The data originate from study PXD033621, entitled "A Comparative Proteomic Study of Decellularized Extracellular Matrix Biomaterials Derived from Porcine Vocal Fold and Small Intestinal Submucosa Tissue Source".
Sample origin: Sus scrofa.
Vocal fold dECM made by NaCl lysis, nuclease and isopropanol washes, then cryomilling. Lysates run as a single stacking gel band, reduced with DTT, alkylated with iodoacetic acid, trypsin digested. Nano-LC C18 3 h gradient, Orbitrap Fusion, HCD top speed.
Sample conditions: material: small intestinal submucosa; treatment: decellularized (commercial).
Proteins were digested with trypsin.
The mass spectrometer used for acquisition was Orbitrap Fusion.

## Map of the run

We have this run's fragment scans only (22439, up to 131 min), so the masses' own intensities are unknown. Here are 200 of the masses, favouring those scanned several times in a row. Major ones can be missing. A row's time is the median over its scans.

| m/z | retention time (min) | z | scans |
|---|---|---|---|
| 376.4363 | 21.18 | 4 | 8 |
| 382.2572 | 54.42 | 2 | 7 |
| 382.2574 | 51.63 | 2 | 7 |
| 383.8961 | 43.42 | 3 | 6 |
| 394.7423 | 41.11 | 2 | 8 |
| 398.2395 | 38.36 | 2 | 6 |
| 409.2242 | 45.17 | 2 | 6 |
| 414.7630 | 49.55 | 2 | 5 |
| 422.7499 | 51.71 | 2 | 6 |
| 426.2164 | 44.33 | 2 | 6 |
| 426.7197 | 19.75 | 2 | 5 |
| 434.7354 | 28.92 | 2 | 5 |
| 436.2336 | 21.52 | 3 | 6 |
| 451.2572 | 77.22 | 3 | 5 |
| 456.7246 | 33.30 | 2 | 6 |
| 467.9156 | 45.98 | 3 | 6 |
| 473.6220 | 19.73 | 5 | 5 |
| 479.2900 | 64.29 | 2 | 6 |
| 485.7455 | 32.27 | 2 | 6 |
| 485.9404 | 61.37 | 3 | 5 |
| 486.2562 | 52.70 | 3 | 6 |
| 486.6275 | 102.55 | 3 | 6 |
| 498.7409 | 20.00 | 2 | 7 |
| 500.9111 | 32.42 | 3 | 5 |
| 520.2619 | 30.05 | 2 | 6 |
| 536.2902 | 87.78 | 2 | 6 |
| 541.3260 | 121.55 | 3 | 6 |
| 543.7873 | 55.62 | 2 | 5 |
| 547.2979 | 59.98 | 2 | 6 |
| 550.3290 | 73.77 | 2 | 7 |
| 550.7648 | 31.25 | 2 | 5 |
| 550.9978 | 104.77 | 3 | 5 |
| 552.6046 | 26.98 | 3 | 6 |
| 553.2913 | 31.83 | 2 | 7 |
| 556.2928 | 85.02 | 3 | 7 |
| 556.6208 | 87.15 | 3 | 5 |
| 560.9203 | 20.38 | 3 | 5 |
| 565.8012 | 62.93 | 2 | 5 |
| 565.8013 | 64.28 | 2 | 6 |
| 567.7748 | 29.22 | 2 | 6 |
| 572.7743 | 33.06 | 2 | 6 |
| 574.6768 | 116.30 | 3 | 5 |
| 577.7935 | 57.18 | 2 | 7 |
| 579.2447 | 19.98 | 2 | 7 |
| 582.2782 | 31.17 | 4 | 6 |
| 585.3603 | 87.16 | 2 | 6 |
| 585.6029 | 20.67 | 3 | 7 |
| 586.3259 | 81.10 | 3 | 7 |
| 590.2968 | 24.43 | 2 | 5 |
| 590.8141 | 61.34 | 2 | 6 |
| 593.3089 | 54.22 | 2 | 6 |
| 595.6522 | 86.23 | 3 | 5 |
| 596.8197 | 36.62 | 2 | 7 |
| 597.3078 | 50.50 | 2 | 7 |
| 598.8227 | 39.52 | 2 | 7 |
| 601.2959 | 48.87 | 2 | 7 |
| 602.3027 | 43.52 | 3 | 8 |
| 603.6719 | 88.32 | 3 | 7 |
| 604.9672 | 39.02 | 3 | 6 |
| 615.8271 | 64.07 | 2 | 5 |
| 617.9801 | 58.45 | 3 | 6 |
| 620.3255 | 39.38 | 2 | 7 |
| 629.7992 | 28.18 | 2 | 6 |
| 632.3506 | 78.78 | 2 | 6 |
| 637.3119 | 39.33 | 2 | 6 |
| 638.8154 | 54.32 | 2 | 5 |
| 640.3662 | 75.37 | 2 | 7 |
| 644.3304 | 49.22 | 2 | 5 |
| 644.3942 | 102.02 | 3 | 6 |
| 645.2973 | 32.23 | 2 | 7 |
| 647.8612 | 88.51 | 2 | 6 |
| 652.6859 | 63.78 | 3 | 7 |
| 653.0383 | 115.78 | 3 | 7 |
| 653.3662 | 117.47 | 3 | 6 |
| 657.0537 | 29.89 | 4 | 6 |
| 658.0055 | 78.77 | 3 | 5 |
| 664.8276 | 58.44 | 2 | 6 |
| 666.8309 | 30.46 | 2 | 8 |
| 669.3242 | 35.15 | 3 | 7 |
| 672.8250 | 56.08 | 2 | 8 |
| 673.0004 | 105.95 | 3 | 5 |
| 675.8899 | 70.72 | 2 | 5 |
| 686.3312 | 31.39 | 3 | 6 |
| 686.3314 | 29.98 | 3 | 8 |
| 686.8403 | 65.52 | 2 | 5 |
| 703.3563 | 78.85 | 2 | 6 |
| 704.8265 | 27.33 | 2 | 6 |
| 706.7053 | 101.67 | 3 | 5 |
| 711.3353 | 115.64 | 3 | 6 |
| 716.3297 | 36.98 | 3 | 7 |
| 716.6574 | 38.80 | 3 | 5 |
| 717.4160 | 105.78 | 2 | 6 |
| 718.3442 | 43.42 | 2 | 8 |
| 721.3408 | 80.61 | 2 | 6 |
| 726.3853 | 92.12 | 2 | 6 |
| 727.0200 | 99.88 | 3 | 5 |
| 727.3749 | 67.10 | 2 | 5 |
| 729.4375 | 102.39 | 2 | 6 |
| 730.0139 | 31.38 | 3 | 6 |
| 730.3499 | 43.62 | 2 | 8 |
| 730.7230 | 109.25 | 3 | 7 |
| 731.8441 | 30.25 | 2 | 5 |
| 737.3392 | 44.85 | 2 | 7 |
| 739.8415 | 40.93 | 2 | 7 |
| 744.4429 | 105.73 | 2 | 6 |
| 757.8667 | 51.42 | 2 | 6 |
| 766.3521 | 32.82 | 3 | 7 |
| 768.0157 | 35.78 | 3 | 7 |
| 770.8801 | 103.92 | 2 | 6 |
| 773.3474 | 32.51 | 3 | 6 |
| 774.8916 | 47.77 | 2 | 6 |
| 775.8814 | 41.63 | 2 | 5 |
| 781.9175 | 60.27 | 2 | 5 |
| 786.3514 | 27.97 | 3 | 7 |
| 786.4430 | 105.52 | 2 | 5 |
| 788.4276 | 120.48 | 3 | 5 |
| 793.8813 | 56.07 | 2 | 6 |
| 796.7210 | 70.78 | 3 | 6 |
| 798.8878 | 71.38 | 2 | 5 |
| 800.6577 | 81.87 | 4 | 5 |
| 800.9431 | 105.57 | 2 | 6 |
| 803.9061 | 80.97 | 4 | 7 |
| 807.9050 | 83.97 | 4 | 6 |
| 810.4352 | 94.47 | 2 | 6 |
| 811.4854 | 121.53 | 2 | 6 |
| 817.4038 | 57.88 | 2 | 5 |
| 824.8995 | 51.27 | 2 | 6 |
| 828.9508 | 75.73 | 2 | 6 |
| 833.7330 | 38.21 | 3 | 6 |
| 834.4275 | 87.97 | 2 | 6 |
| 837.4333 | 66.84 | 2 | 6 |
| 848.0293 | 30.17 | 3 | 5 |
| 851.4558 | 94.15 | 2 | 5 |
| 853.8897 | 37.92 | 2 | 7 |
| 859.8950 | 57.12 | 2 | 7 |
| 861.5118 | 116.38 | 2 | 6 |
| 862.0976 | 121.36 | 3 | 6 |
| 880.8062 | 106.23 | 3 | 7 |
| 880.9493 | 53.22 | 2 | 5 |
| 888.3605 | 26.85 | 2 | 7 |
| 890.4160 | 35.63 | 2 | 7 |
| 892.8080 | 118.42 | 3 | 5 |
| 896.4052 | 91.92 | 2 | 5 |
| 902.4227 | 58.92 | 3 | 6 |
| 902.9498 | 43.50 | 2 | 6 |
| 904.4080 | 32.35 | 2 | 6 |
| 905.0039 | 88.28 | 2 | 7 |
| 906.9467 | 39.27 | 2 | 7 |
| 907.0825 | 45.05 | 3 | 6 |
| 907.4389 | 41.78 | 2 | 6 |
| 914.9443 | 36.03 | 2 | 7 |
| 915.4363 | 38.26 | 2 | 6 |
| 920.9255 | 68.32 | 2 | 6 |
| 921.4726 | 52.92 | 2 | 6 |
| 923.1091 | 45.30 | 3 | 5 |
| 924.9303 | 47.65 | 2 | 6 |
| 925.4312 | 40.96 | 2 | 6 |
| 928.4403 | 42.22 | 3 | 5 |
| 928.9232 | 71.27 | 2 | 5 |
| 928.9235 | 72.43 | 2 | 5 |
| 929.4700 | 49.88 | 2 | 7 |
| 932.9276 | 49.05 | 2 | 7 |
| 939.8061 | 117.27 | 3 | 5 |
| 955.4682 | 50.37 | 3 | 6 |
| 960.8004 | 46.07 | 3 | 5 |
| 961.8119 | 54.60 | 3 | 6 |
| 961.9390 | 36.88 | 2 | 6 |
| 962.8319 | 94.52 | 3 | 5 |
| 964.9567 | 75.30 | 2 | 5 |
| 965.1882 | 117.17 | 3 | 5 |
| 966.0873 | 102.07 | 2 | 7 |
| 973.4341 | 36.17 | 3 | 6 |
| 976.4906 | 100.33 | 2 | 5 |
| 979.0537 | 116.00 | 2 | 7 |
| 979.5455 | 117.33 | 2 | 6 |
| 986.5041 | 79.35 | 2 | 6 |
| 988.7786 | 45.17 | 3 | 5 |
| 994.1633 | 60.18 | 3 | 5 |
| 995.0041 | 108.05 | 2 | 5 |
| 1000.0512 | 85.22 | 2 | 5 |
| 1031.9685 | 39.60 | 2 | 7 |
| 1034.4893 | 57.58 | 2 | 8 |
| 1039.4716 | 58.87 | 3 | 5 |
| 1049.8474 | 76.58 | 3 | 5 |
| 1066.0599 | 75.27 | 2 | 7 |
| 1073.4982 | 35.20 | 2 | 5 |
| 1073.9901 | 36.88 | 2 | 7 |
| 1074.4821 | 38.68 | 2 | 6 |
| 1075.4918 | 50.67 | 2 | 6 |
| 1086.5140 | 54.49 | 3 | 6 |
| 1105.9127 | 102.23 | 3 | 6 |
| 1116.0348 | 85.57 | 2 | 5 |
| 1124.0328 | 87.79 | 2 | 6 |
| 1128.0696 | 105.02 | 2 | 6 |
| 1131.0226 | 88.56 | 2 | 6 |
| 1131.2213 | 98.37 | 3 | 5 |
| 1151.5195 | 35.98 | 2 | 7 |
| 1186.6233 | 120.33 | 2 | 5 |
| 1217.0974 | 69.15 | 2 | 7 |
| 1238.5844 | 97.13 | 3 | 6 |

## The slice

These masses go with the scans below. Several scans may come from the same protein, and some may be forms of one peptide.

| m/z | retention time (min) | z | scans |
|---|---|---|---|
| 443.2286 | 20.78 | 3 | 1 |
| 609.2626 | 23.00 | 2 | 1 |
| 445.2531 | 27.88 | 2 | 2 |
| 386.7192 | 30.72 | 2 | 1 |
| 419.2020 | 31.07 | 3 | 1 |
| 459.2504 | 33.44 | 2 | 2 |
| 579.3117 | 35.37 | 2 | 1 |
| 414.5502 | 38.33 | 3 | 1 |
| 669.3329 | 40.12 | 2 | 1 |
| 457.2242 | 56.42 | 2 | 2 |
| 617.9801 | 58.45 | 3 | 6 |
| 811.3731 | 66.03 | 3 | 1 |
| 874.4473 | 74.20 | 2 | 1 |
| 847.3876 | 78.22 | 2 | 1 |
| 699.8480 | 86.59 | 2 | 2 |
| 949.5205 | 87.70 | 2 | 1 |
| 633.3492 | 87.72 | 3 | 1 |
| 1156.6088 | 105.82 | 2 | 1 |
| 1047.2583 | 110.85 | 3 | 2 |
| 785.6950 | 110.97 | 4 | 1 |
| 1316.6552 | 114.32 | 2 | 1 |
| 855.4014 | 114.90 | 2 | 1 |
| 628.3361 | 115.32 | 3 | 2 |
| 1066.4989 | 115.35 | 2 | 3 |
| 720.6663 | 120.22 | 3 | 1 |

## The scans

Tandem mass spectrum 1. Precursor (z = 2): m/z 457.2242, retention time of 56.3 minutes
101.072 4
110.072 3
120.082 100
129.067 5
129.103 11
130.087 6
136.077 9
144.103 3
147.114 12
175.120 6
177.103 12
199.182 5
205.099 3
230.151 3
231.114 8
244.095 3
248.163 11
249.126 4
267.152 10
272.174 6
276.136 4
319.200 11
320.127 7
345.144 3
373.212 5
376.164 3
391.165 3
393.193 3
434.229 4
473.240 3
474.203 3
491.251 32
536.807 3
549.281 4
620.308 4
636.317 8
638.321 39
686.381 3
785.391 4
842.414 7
Labelled peaks:
147.114 y1 +K
248.163 y2 +T
319.200 y3 +A
434.229 y4 +D
491.251 y5 +G
638.321 y6 +F
785.391 y7 +F
393.193 y7(2+)
842.414 y8 +G
129.067 b2 +AG
276.136 b3 +F
129.103 y1-H2O
130.087 y1-NH3
230.151 y2-H2O
473.240 y5-H2O
620.308 y6-H2O
101.072 a2
177.103 internal GF-CO
205.099 internal GF
244.095 internal GDA
320.127 internal FGD
345.144 internal GDAT
391.165 internal FGDA
120.082 imm(F)
Peptide matches: {"AGFFGDATK": "99%"}
Source protein: Basement membrane-specific heparan sulfate proteoglycan core protein (A0A481BCW8)

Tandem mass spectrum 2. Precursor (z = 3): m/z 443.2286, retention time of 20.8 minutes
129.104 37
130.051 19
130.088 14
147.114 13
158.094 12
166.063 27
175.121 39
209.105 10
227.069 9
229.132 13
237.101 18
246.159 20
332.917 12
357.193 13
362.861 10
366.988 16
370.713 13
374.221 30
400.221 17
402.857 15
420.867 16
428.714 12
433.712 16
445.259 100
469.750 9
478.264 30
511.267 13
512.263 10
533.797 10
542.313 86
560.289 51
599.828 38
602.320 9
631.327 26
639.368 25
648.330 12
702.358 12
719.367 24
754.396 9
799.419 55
Labelled peaks:
175.121 y1 +R
246.159 y2 +A
374.221 y3 +Q
445.259 y4 +A
560.289 y5 +D
631.327 y6 +A
702.358 y7 +A
799.419 y8 +P
478.264 y9(2+) +R
542.313 y10(2+) +K
599.828 y11(2+) +D
400.221 y11(3+)
130.051 b1 +(+42.01)-S
158.094 y1-NH3
229.132 y2-NH3
357.193 y3-NH3
469.750 y9-NH3(2+)
533.797 y10-NH3(2+)
227.069 b2-H2O
511.267 b4-H2O
433.712 b8-NH3(2+)
Peptide matches: {"(+42.01)-SDKRPAADAQAR": "99%"}
Source protein: Erythrocyte band 7 integral membrane protein isoform a (STOM_tv1, K9J6J2)

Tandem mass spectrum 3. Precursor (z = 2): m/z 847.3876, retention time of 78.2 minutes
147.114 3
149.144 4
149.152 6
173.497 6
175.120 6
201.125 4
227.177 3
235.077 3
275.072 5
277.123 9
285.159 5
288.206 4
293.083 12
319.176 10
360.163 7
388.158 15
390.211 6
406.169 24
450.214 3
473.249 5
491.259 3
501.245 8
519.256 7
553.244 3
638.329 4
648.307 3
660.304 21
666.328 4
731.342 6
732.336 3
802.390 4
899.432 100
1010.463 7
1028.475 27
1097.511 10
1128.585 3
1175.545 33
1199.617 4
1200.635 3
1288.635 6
Labelled peaks:
175.120 y1 +R
319.176 y3 +SG
660.304 y6 +PED
731.342 y7 +A
899.432 y9 +PA
450.214 y9(2+)
1028.475 y10 +E
1175.545 y11 +F
1288.635 y12 +L
293.083 b2 +EM(+31.99)
406.169 b3 +L
519.256 b4 +L
666.328 b5 +F
1010.463 y10-H2O
275.072 b2-H2O
388.158 b3-H2O
501.245 b4-H2O
648.307 b5-H2O
491.259 a4
638.329 a5
227.177 internal LL
277.123 internal M(+31.99)L
390.211 internal M(+31.99)LL
Peptide matches: {"EM(+31.99)LLFEPAAPEDSGR": "90%"}
Source protein: Basement membrane-specific heparan sulfate proteoglycan core protein (A0A481BCW8)

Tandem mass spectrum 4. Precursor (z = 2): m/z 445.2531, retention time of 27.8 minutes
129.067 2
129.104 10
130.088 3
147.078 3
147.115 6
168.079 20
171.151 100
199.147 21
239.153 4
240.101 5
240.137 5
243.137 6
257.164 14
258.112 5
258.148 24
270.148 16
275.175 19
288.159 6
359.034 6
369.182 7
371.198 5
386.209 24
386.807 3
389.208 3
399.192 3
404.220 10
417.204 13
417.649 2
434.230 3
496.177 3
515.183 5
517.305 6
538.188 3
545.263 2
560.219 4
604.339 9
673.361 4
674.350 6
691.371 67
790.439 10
Labelled peaks:
147.115 y1 +K
275.175 y2 +Q
404.220 y3 +E
517.305 y4 +I
604.339 y5 +S
691.371 y6 +S
790.439 y7 +V
199.147 b2 +VV
129.104 y1-H2O
130.088 y1-NH3
257.164 y2-H2O
258.148 y2-NH3
386.209 y3-H2O
673.361 y6-H2O
674.350 y6-NH3
171.151 a2
240.101 internal EQ-H2O
243.137 internal IE
258.112 internal EQ
270.148 internal SSI-H2O
288.159 internal SSI
371.198 internal IEQ
417.204 internal SSIE
Peptide matches: {"VVSSIEQK": "99%"}
Source protein: Tyrosine 3-monooxygenase/tryptophan 5-monooxygenase activation protein zeta (YWHAZ, A0A8D0K004)

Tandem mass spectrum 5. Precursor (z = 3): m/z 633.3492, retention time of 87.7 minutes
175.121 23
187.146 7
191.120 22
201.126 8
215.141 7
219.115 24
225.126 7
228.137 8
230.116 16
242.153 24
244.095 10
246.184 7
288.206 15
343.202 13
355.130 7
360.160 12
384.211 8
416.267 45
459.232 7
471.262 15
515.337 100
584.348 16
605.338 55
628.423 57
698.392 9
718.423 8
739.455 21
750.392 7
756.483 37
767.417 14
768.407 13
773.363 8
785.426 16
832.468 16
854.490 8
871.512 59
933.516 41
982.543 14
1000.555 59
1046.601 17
Labelled peaks:
175.121 y1 +R
288.206 y2 +I
416.267 y3 +Q
515.337 y4 +V
628.423 y5 +L
756.483 y6 +Q
871.512 y7 +D
1000.555 y8 +E
242.153 b2 +LQ
343.202 b3 +T
471.262 b4 +Q
584.348 b5 +I
698.392 b6 +N
785.426 b7 +S
739.455 y6-NH3
854.490 y7-NH3
982.543 y8-H2O
225.126 b2-NH3
767.417 b7-H2O
201.126 internal SL
228.137 internal IN
230.116 internal QT
244.095 internal DQ
Peptide matches: {"LQTQINSLEDQLVQIR": "99%"}
Source protein: Keratin, type I cytoskeletal 20 (KRT20, A0A8D1MD92) (or a close relative)

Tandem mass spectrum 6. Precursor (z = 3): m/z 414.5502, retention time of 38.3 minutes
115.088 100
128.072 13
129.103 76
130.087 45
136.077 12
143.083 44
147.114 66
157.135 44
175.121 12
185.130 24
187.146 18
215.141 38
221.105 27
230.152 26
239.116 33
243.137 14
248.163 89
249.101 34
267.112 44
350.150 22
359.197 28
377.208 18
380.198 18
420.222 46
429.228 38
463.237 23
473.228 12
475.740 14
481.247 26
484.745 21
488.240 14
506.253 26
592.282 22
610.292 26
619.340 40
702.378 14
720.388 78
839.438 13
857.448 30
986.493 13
Labelled peaks:
147.114 y1 +K
248.163 y2 +T
377.208 y3 +E
506.253 y4 +E
619.340 y5 +L
720.388 y6 +T
857.448 y7 +H
429.228 y7(2+)
986.493 y8 +E
143.083 b2 +AA
129.103 y1-H2O
130.087 y1-NH3
230.152 y2-H2O
359.197 y3-H2O
488.240 y4-H2O
702.378 y6-H2O
839.438 y7-H2O
420.222 y7-H2O(2+)
484.745 y8-H2O(2+)
115.088 a2
157.135 internal AL-CO
185.130 internal AL
187.146 internal TL-CO
215.141 internal TL
221.105 internal HT-H2O
239.116 internal HT
243.137 internal LE
249.101 internal EH-H2O
267.112 internal EH
380.198 internal LEH
473.228 internal TLEE
481.247 internal LEHT
Peptide matches: {"AALEHTLEETK": "99%"}
Source protein: Keratin, type I cytoskeletal 20 (KRT20, A0A8D1MD92) (or a close relative)

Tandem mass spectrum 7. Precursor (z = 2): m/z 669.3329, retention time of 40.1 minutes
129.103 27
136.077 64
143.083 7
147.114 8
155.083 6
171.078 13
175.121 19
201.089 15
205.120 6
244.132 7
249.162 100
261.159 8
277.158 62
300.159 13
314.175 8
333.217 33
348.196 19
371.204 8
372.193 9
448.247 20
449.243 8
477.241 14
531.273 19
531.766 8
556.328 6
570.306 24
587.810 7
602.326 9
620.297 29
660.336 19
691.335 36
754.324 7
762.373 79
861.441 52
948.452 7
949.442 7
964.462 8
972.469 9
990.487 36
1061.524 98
Labelled peaks:
147.114 y1 +K
333.217 y2 +K(+58.01)
448.247 y3 +D
620.297 y5 +GD
691.335 y6 +A
762.373 y7 +A
861.441 y8 +V
990.487 y9 +E
1061.524 y10 +A
587.810 y11(2+) +L
277.158 b2 +YL
348.196 b3 +A
477.241 b4 +E
129.103 y1-H2O
972.469 y9-H2O
249.162 a2
449.243 a4
660.336 parent-H2O(2+)
143.083 internal AA
201.089 internal AE
300.159 internal AEV
314.175 internal LAE
136.077 imm(Y)
Peptide matches: {"YLAEVAAGDDK(+58.01)K": "75%", "something else": "25%"}
Source protein: Tyrosine 3-monooxygenase/tryptophan 5-monooxygenase activation protein zeta (YWHAZ, A0A8D0K004), if the peptide is right

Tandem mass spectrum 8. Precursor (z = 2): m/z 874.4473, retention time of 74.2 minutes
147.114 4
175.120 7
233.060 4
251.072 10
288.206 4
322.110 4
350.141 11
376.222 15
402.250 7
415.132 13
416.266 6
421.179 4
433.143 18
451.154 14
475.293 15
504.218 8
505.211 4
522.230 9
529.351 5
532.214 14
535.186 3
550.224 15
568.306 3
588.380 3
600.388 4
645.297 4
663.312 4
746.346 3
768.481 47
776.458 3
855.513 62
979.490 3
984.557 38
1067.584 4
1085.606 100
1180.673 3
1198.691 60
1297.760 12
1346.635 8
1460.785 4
Labelled peaks:
175.120 y1 +R
288.206 y2 +L
416.266 y3 +Q
529.351 y4 +L
600.388 y5 +A
768.481 y7 +PA
855.513 y8 +S
984.557 y9 +E
1085.606 y10 +T
1198.691 y11 +I
1297.760 y12 +V
1460.785 y13 +M(+31.99)
451.154 b4
550.224 b5 +V
663.312 b6 +I
1180.673 y11-H2O
433.143 b4-H2O
532.214 b5-H2O
645.297 b6-H2O
746.346 b7-H2O
522.230 a5
233.060 internal SM(+31.99)-H2O
251.072 internal SM(+31.99)
322.110 internal ASM(+31.99)
350.141 internal SM(+31.99)V
421.179 internal ASM(+31.99)V
Peptide matches: {"EASM(+31.99)VITESPAALQLR": "90%"}
Source protein: Erythrocyte band 7 integral membrane protein isoform a (STOM_tv1, K9J6J2)

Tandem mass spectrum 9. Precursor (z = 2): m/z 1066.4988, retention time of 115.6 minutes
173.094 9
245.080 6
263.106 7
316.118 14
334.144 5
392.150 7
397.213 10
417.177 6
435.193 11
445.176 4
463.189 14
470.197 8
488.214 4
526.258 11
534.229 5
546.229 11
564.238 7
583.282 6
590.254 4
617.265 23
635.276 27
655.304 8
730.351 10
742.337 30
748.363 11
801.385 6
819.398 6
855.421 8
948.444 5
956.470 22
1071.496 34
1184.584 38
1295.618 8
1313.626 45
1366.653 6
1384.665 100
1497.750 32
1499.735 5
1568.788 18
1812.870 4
Labelled peaks:
397.213 y3 +SYK
526.258 y4 +E
655.304 y5 +E
742.337 y6 +S
855.421 y7 +L
956.470 y8 +T
1071.496 y9 +D
1184.584 y10 +L
1313.626 y11 +E
1384.665 y12 +A
1497.750 y13 +I
1568.788 y14 +A
1812.870 y16 +DE
173.094 b2 +TA
435.193 b4 +FD
564.238 b5 +E
635.276 b6 +A
748.363 b7 +I
819.398 b8 +A
948.444 b9 +E
1295.618 y11-H2O
1366.653 y12-H2O
546.229 b5-H2O
617.265 b6-H2O
730.351 b7-H2O
801.385 b8-H2O
245.080 internal DE
263.106 internal FD
316.118 internal DEA
334.144 internal AFD
392.150 internal FDE
463.189 internal AFDE
Peptide matches: {"TAFDEAIAELDTLSEESYK": "99%"}
Source protein: Tyrosine 3-monooxygenase/tryptophan 5-monooxygenase activation protein zeta (YWHAZ, A0A8D0K004)

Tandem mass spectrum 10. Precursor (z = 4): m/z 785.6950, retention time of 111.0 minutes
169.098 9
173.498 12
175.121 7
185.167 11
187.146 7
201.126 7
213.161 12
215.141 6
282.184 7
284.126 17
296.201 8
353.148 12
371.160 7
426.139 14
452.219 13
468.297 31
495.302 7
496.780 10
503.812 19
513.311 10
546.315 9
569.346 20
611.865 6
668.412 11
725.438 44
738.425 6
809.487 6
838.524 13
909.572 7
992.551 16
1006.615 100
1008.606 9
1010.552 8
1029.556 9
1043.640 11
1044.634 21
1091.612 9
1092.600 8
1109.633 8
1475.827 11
Labelled peaks:
175.121 y1 +R
468.297 y4 +PPV
569.346 y5 +T
668.412 y6 +V
725.438 y7 +G
838.524 y8 +L
1006.615 y10 +PA
503.812 y10(2+)
1475.827 y15
738.425 y15(2+)
213.161 b2 +IV
513.311 b6
1109.633 b12
495.302 b6-H2O
992.551 b11-H2O
1091.612 b12-H2O
185.167 a2
169.098 internal PA
187.146 internal TI-CO
201.126 internal VT
215.141 internal TI
282.184 internal PAL
284.126 internal PAD
371.160 internal PADS
Peptide matches: {"IVGGSVPLEASVLVTIEPADSVPALGVTPPVR": "90%"}
Source protein: Basement membrane-specific heparan sulfate proteoglycan core protein (A0A481BCW8)

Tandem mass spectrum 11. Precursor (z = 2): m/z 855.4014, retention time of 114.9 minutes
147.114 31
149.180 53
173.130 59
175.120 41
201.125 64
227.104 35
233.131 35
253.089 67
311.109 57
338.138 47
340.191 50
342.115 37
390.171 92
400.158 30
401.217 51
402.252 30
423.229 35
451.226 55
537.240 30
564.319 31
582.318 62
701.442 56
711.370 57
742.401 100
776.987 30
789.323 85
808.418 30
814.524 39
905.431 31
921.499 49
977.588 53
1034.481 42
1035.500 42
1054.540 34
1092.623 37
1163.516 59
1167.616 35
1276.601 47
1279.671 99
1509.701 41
Labelled peaks:
253.089 y2 +M(+31.99)A
400.158 y3 +F
789.323 y6 +PYE
227.104 b2 +EP
582.318 b5 +ELL
711.370 b6 +E
808.418 b7 +P
921.499 b8 +I
338.138 b3-H2O
451.226 b4-H2O
564.319 b5-H2O
340.191 internal PEL
390.171 internal PYE
537.240 internal PYEF
Peptide matches: {"EPELLEPIPYEFM(+31.99)A": "90%"}
Source protein: Large ribosomal subunit protein eL21 (RPL21, P49666)

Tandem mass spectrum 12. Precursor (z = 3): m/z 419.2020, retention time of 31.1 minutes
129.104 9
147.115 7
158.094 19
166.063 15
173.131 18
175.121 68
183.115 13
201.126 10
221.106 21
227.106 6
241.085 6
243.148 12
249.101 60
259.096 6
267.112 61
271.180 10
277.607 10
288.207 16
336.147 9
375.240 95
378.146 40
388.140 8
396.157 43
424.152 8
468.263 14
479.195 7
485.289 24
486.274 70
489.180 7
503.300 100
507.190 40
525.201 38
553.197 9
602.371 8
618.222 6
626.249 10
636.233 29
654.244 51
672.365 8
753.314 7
Labelled peaks:
175.121 y1 +R
288.207 y2 +L
375.240 y3 +S
503.300 y4 +Q
602.371 y5 +V
267.112 b2 +EH
396.157 b3 +E
525.201 b4 +E
654.244 b5 +E
753.314 b6 +V
158.094 y1-NH3
271.180 y2-NH3
485.289 y4-H2O
486.274 y4-NH3
243.148 y4-H2O(2+)
249.101 b2-H2O
378.146 b3-H2O
507.190 b4-H2O
636.233 b5-H2O
626.249 a5
173.131 internal SL-CO
183.115 internal SL-H2O
201.126 internal SL
241.085 internal EE-H2O
259.096 internal EE
388.140 internal EEE
Peptide matches: {"EHEEEVQSLR": "99%"}
Source protein: Keratin, type I cytoskeletal 20 (KRT20, A0A8D1MD92) (or a close relative)

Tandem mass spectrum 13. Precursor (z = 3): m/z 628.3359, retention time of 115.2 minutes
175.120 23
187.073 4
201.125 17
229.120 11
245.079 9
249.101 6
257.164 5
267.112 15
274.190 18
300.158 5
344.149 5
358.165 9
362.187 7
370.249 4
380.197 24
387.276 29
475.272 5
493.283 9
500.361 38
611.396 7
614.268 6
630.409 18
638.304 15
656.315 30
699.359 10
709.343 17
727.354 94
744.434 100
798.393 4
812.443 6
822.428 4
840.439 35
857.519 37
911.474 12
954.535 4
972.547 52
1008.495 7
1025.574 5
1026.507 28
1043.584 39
Labelled peaks:
175.120 y1 +R
274.190 y2 +V
387.276 y3 +L
500.361 y4 +L
744.434 y6 +DE
857.519 y7 +L
972.547 y8 +D
1043.584 y9 +A
267.112 b2 +EH
380.197 b3 +L
493.283 b4 +L
656.315 b5 +M(+31.99)
727.354 b6 +A
840.439 b7 +L
911.474 b8 +A
1026.507 b9 +D
257.164 y2-NH3
370.249 y3-NH3
611.396 y5-H2O
954.535 y8-H2O
1025.574 y9-H2O
249.101 b2-H2O
362.187 b3-H2O
475.272 b4-H2O
638.304 b5-H2O
709.343 b6-H2O
822.428 b7-H2O
1008.495 b9-H2O
699.359 a6
812.443 a7
187.073 internal AD
201.125 internal DL-CO
229.120 internal DL
245.079 internal DE
300.158 internal LAD
344.149 internal DLD
358.165 internal LDE
Peptide matches: {"EHLLM(+31.99)ALADLDELLVR": "90%"}
Source protein: Basement membrane-specific heparan sulfate proteoglycan core protein (A0A481BCW8)

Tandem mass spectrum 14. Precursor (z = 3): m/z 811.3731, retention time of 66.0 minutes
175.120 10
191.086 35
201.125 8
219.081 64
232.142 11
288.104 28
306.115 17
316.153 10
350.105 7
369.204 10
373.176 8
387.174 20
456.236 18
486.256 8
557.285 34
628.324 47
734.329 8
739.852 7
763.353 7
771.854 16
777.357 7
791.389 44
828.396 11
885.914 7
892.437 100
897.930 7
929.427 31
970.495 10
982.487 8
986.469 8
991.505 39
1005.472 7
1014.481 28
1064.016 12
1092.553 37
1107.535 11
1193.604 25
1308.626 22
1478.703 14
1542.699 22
Labelled peaks:
175.120 y1 +R
232.142 y2 +G
369.204 y3 +H
456.236 y4 +S
557.285 y5 +T
628.324 y6 +A
791.389 y7 +Y
892.437 y8 +T
991.505 y9 +V
1092.553 y10 +T
1193.604 y11 +T
1308.626 y12 +D
1542.699 y14 +SM(+15.99)
771.854 y14(2+)
828.396 y15(2+) +I
885.914 y16(2+) +D
929.427 y17(2+) +S
1014.481 y19(2+) +GL
1064.016 y20(2+) +V
1107.535 y21(2+) +S
219.081 b2 +M(+15.99)A
306.115 b3 +S
777.357 b8
1478.703 y14-CH4SO
739.852 y14-CH4SO(2+)
982.487 y19-CH4SO(2+)
1005.472 y19-H2O(2+)
288.104 b3-H2O
387.174 b4-H2O
191.086 a2
201.125 internal LS
316.153 internal LSD
350.105 internal SM(+15.99)D
373.176 internal GLSD
Peptide matches: {"M(+15.99)ASVGLSDISM(+15.99)DTTVTYATSHGR": "99%"}
Source protein: Basement membrane-specific heparan sulfate proteoglycan core protein (A0A481BCW8)

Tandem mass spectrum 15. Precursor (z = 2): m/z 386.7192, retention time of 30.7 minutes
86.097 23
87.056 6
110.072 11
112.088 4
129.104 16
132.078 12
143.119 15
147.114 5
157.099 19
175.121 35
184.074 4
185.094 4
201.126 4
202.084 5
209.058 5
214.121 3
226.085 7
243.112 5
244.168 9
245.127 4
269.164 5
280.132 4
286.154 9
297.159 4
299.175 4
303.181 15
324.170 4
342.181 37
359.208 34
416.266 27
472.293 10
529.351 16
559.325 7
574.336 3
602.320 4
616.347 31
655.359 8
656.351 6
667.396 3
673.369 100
Labelled peaks:
175.121 y1 +R
359.208 y3 +PS
472.293 y4 +L
559.325 y5 +S
616.347 y6 +G
673.369 y7 +G
157.099 b2 +VG
214.121 b3 +G
245.127 y2-NH3
342.181 y3-NH3
655.359 y7-H2O
129.104 a2
184.074 internal GGS-H2O
185.094 internal PS
201.126 internal SL
202.084 internal GGS
86.097 imm(L/I)
112.088 imm(R-NH3)
Peptide matches: {"VGGSLPSR": "99%"}
Source protein: Basement membrane-specific heparan sulfate proteoglycan core protein (A0A481BCW8)

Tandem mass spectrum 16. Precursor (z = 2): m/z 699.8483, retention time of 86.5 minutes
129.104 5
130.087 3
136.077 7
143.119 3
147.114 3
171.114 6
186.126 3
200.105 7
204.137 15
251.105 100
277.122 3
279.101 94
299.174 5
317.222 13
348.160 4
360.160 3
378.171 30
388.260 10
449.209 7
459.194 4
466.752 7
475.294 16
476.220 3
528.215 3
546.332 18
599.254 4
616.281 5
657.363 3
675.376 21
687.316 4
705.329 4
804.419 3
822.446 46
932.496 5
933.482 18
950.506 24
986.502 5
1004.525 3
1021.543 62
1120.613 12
Labelled peaks:
147.114 y1 +K
204.137 y2 +G
317.222 y3 +L
388.260 y4 +A
475.294 y5 +S
546.332 y6 +A
675.376 y7 +E
822.446 y8 +F
950.506 y9 +Q
1021.543 y10 +A
1120.613 y11 +V
279.101 b2 +DY
378.171 b3 +V
449.209 b4 +A
129.104 y1-H2O
130.087 y1-NH3
186.126 y2-H2O
657.363 y7-H2O
932.496 y9-H2O
933.482 y9-NH3
466.752 y9-H2O(2+)
1004.525 y10-NH3
360.160 b3-H2O
251.105 a2
143.119 internal VA-CO
171.114 internal VA
200.105 internal AQ
277.122 internal FE
299.174 internal VAQ
348.160 internal FEA
476.220 internal AQFE
136.077 imm(Y)
Peptide matches: {"DYVAQFEASALGK": "99%"}
Source protein: Apolipoprotein A-I (APOA1, P18648)

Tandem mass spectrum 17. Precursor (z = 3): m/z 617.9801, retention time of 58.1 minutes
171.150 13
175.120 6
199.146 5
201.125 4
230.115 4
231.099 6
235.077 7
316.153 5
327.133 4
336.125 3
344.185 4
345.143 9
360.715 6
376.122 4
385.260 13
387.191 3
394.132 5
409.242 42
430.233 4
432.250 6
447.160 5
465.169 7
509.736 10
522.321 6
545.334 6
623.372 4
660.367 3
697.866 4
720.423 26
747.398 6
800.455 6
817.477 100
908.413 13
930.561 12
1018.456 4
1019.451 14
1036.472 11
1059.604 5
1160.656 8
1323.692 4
Labelled peaks: none
Peptide matches: not identified

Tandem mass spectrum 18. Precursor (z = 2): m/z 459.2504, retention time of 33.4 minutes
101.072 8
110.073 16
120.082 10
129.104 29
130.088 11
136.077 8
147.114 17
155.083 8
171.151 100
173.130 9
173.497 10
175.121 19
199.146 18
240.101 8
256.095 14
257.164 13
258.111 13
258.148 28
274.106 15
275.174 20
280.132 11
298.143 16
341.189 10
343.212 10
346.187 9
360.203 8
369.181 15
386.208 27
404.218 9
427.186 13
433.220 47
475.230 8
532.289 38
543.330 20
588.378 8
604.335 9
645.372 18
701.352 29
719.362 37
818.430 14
Compared with scan 4, this peptide measures about 27.99 Da heavier. Recurring here: scan 4's b2, y1, y2, y3 and y5. Moved by the same mass: that scan's y6 to 719.362, y7 to 818.430.
Labelled peaks:
147.114 y1 +K
275.174 y2 +Q
404.218 y3 +E
604.335 y5 +SI
719.362 y6 +S(+27.99)
818.430 y7 +V
199.146 b2 +VV
129.104 y1-H2O
130.088 y1-NH3
257.164 y2-H2O
258.148 y2-NH3
386.208 y3-H2O
701.352 y6-H2O
171.151 a2
240.101 internal EQ-H2O
258.111 internal EQ
101.072 imm(Q)
Peptide matches: {"VVS(+27.99)SIEQK": "85%", "something else": "15%"}
Source protein: Tyrosine 3-monooxygenase/tryptophan 5-monooxygenase activation protein zeta (YWHAZ, A0A8D0K004)

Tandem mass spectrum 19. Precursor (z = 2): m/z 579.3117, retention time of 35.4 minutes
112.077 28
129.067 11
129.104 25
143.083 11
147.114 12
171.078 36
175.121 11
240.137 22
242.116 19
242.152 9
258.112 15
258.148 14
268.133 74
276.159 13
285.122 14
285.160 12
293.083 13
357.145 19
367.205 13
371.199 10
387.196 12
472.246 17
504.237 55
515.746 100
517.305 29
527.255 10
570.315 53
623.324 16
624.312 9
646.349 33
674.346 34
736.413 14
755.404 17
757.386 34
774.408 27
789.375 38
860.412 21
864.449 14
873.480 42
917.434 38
Labelled peaks:
147.114 y1 +K
276.159 y2 +E
517.305 y4 +LQ
646.349 y5 +E
774.408 y6 +Q
873.480 y7 +V
285.160 b2 +QK(+27.99)
129.104 y1-H2O
258.148 y2-H2O
387.196 y3-NH3
757.386 y6-NH3
268.133 b2-NH3
367.205 b3-NH3
623.324 b5-H2O
624.312 b5-NH3
736.413 b6-H2O
570.315 parent-H2O(2+)
242.152 internal LQ
258.112 internal QE
371.199 internal QEL
Peptide matches: {"QK(+27.99)VQELQEK": "70%", "(+27.99)-QKVQELQEK": "20%"}
Source protein: Apolipoprotein A-I (APOA1, P18648)

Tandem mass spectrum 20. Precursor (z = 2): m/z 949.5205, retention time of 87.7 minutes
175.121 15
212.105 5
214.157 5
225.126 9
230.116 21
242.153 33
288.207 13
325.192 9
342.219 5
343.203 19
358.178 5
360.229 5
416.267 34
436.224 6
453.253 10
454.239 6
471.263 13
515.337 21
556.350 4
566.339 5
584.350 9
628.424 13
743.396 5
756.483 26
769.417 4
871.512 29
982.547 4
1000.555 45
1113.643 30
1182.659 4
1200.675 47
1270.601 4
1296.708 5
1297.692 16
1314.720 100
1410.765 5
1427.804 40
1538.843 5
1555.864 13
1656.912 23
The same neutral mass as scan 5, in a different charge state and at about the same time. Recurring here: scan 5's y1, y2, y3, y4, y5, y6, y7 and y8.
Labelled peaks:
175.121 y1 +R
288.207 y2 +I
416.267 y3 +Q
515.337 y4 +V
628.424 y5 +L
756.483 y6 +Q
871.512 y7 +D
1000.555 y8 +E
1113.643 y9 +L
1200.675 y10 +S
1314.720 y11 +N
1427.804 y12 +I
1555.864 y13 +Q
1656.912 y14 +T
242.153 b2 +LQ
343.203 b3 +T
471.263 b4 +Q
584.350 b5 +I
982.547 y8-H2O
1182.659 y10-H2O
1296.708 y11-H2O
1297.692 y11-NH3
1538.843 y13-NH3
225.126 b2-NH3
325.192 b3-H2O
453.253 b4-H2O
454.239 b4-NH3
566.339 b5-H2O
214.157 a2
556.350 a5
212.105 internal QT-H2O
230.116 internal QT
358.178 internal QTQ
Peptide matches: {"LQTQINSLEDQLVQIR": "99%"}
Source protein: Keratin, type I cytoskeletal 20 (KRT20, A0A8D1MD92) (or a close relative)

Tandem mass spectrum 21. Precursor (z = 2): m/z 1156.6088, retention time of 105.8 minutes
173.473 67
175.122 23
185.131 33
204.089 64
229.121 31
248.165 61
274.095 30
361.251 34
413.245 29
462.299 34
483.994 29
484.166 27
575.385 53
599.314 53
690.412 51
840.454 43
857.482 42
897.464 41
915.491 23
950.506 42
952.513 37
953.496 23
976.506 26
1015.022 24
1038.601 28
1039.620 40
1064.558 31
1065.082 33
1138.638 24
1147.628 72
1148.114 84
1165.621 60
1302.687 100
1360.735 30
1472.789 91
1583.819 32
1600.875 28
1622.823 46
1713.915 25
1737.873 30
Labelled peaks:
248.165 y2 +TK
361.251 y3 +L
462.299 y4 +T
575.385 y5 +L
690.412 y6 +D
952.513 y8 +FD
1165.621 y10 +NV
1302.687 y11 +H
1472.789 y13 +GL
1600.875 y14 +Q
1713.915 y15 +L
857.482 y15(2+)
950.506 y17(2+) +AD
1015.022 y18(2+) +E
1064.558 y19(2+) +V
185.131 b2 +LA
413.245 b4 +VE
599.314 b6 +AD
840.454 b8 +LQ
897.464 b9 +G
1147.628 b11 +LH
1360.735 b13 +NV
1622.823 b15 +FD
1737.873 b16 +D
976.506 b18(2+) +LT
1583.819 y14-NH3
1148.114 parent-NH3(2+)
229.121 internal VE
Peptide matches: {"LAVEADLQGLHNVFDDLTLTK": "99%"}
Source protein: Keratin, type I cytoskeletal 20 (KRT20, A0A8D1MD92) (or a close relative)

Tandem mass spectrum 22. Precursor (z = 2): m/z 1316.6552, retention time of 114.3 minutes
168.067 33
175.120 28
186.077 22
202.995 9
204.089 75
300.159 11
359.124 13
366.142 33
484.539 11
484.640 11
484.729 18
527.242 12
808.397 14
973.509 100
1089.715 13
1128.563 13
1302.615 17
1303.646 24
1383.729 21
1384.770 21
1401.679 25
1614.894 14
Labelled peaks: none
Peptide matches: no peptide assigned

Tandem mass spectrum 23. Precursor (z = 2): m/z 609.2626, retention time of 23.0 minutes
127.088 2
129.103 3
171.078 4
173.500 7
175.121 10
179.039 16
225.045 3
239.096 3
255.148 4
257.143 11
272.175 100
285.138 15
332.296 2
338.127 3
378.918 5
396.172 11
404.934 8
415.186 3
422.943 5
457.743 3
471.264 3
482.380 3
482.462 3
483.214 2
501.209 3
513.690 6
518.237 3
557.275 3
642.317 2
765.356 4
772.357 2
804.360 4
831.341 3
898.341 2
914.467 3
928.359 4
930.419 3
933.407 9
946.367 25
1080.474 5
Labelled peaks:
175.121 y1 +R
272.175 y2 +P
804.360 y7
933.407 y8 +E
1080.474 y9 +F
285.138 b2 +HF
501.209 b4 +ES
831.341 b7 +QSD
946.367 b8 +D
255.148 y2-NH3
396.172 b3-H2O
483.214 b4-H2O
928.359 b8-H2O
257.143 a2
Peptide matches: {"HFESQSDDPR": "99%"}
Source protein: Caspase 7 (CASP7, A0A8D1ZF64)

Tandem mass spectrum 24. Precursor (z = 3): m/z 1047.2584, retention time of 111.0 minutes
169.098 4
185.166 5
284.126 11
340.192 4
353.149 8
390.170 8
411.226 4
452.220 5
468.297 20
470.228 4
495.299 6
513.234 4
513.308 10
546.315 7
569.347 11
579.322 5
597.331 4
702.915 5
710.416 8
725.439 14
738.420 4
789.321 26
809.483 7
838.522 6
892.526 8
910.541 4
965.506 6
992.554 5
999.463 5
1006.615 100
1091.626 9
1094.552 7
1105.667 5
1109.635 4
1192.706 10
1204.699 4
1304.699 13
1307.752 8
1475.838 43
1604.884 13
Same neutral mass as scan 10, in a different charge state and at about the same time. Shared peaks include that scan's b12, y4, y5, y7, y8, y10, y15 and y15(2+).
Labelled peaks:
468.297 y4
569.347 y5 +T
725.439 y7 +GV
838.522 y8 +L
1006.615 y10 +PA
1192.706 y12 +SV
1307.752 y13 +D
1475.838 y15 +PA
738.420 y15(2+)
1604.884 y16 +E
513.308 b6
1109.635 b12
892.526 y9-NH3
495.299 b6-H2O
992.554 b11-H2O
1091.626 b12-H2O
1204.699 b13-H2O
185.166 a2
169.098 internal PA
284.126 internal PAD
340.192 internal PLE
411.226 internal PLEA
470.228 internal PADSV
597.331 internal PLEASV
Peptide matches: {"IVGGSVPLEASVLVTIEPADSVPALGVTPPVR": "90%"}
Source protein: Basement membrane-specific heparan sulfate proteoglycan core protein (A0A481BCW8)

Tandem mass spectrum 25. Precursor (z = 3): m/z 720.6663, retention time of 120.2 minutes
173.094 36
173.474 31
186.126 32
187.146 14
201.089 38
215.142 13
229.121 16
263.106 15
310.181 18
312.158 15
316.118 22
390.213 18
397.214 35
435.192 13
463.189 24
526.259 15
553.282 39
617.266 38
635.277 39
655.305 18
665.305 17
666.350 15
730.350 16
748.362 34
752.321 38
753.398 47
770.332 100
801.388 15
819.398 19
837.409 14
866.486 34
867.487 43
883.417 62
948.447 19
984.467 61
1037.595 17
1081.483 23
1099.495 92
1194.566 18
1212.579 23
Compared with scan 9, this peptide measures about 27.99 Da heavier. The peaks in common include that scan's b4, b6, b7, b8, b9, y3, y4 and y5. Shifted by that mass: scan 9's y6 to 770.332, y7 to 883.417, y8 to 984.467, y9 to 1099.495, y10 to 1212.579.
Labelled peaks:
310.181 y2 +YK
397.214 y3 +S
526.259 y4 +E
655.305 y5 +E
770.332 y6 +S(+27.99)
883.417 y7 +L
984.467 y8 +T
1099.495 y9 +D
1212.579 y10 +L
173.094 b2 +TA
435.192 b4 +FD
635.277 b6 +EA
748.362 b7 +I
819.398 b8 +A
948.447 b9 +E
752.321 y6-H2O
1081.483 y9-H2O
1194.566 y10-H2O
617.266 b6-H2O
730.350 b7-H2O
801.388 b8-H2O
187.146 internal TL-CO
201.089 internal EA
215.142 internal TL
229.121 internal LD
263.106 internal FD
316.118 internal DEA
463.189 internal AFDE
Peptide matches: {"TAFDEAIAELDTLS(+27.99)EESYK": "90%"}
Source protein: Tyrosine 3-monooxygenase/tryptophan 5-monooxygenase activation protein zeta (YWHAZ, A0A8D0K004)

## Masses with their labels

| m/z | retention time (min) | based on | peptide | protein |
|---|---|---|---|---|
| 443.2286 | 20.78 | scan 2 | (+42.01)-SDKRPAADAQAR | Erythrocyte band 7 integral membrane protein isoform a (K9J6J2) |
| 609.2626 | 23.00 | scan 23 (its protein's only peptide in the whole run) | HFESQSDDPR | CASP7 (rests on one peptide) |
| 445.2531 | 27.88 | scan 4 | VVSSIEQK | YWHAZ |
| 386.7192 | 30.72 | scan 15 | VGGSLPSR | Basement membrane-specific heparan sulfate proteoglycan core protein (A0A481BCW8) |
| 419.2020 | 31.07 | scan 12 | EHEEEVQSLR | KRT20 (or a close relative) |
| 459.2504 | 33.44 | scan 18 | VVS(+27.99)SIEQK | YWHAZ |
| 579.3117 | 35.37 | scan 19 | QK(+27.99)VQELQEK (site uncertain) | APOA1 |
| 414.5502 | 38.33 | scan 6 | AALEHTLEETK | KRT20 (or a close relative) |
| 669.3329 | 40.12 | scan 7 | YLAEVAAGDDK(+58.01)K (uncertain) | YWHAZ, if the peptide is right |
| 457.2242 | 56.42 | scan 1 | AGFFGDATK | Basement membrane-specific heparan sulfate proteoglycan core protein (A0A481BCW8) |
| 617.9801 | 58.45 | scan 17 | unlabelled | - |
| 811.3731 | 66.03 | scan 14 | M(+15.99)ASVGLSDISM(+15.99)DTTVTYATSHGR | Basement membrane-specific heparan sulfate proteoglycan core protein (A0A481BCW8) |
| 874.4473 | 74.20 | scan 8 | EASM(+31.99)VITESPAALQLR | Erythrocyte band 7 integral membrane protein isoform a (K9J6J2) |
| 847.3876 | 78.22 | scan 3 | EM(+31.99)LLFEPAAPEDSGR | Basement membrane-specific heparan sulfate proteoglycan core protein (A0A481BCW8) |
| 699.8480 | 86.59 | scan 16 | DYVAQFEASALGK | APOA1 |
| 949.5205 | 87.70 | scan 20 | LQTQINSLEDQLVQIR | KRT20 (or a close relative) |
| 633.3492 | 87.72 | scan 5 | LQTQINSLEDQLVQIR | KRT20 (or a close relative) |
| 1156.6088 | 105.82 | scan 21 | LAVEADLQGLHNVFDDLTLTK | KRT20 (or a close relative) |
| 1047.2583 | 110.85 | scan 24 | IVGGSVPLEASVLVTIEPADSVPALGVTPPVR | Basement membrane-specific heparan sulfate proteoglycan core protein (A0A481BCW8) |
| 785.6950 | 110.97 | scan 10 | IVGGSVPLEASVLVTIEPADSVPALGVTPPVR | Basement membrane-specific heparan sulfate proteoglycan core protein (A0A481BCW8) |
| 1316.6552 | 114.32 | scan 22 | unlabelled | - |
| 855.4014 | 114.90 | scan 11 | EPELLEPIPYEFM(+31.99)A | RPL21 |
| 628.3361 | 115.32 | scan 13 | EHLLM(+31.99)ALADLDELLVR | Basement membrane-specific heparan sulfate proteoglycan core protein (A0A481BCW8) |
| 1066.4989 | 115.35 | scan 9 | TAFDEAIAELDTLSEESYK | YWHAZ |
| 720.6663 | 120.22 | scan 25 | TAFDEAIAELDTLS(+27.99)EESYK | YWHAZ |

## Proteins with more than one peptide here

- Scans 1, 3, 10, 13, 14, 15 and 24: 6 peptides of Basement membrane-specific heparan sulfate proteoglycan core protein (A0A481BCW8). These scans cover residues 705-727, 800-808, 1483-1498, 2422-2453, 3347-3354 and 3360-3374 of its 4403 residues.
- Scans 2 and 8: 2 peptides of Erythrocyte band 7 integral membrane protein isoform a (STOM_tv1, K9J6J2). These scans cover residues 2-13 and 236-251 of its 284 residues.
- Scans 4, 9, 18 and 25: 2 peptides of Tyrosine 3-monooxygenase/tryptophan 5-monooxygenase activation protein zeta (YWHAZ, A0A8D0K004). These scans cover residues 78-85 and 211-229 of its 262 residues. Scan 7 may belong here too.
- Scans 5, 6, 12, 20 and 21: 4 peptides of Keratin, type I cytoskeletal 20 (KRT20, A0A8D1MD92). These scans cover residues 173-193, 213-222, 341-351 and 361-376 of its 457 residues.
- Scans 16 and 19: 2 peptides of Apolipoprotein A-I (APOA1, P18648). These scans cover residues 51-63 and 155-163 of its 265 residues.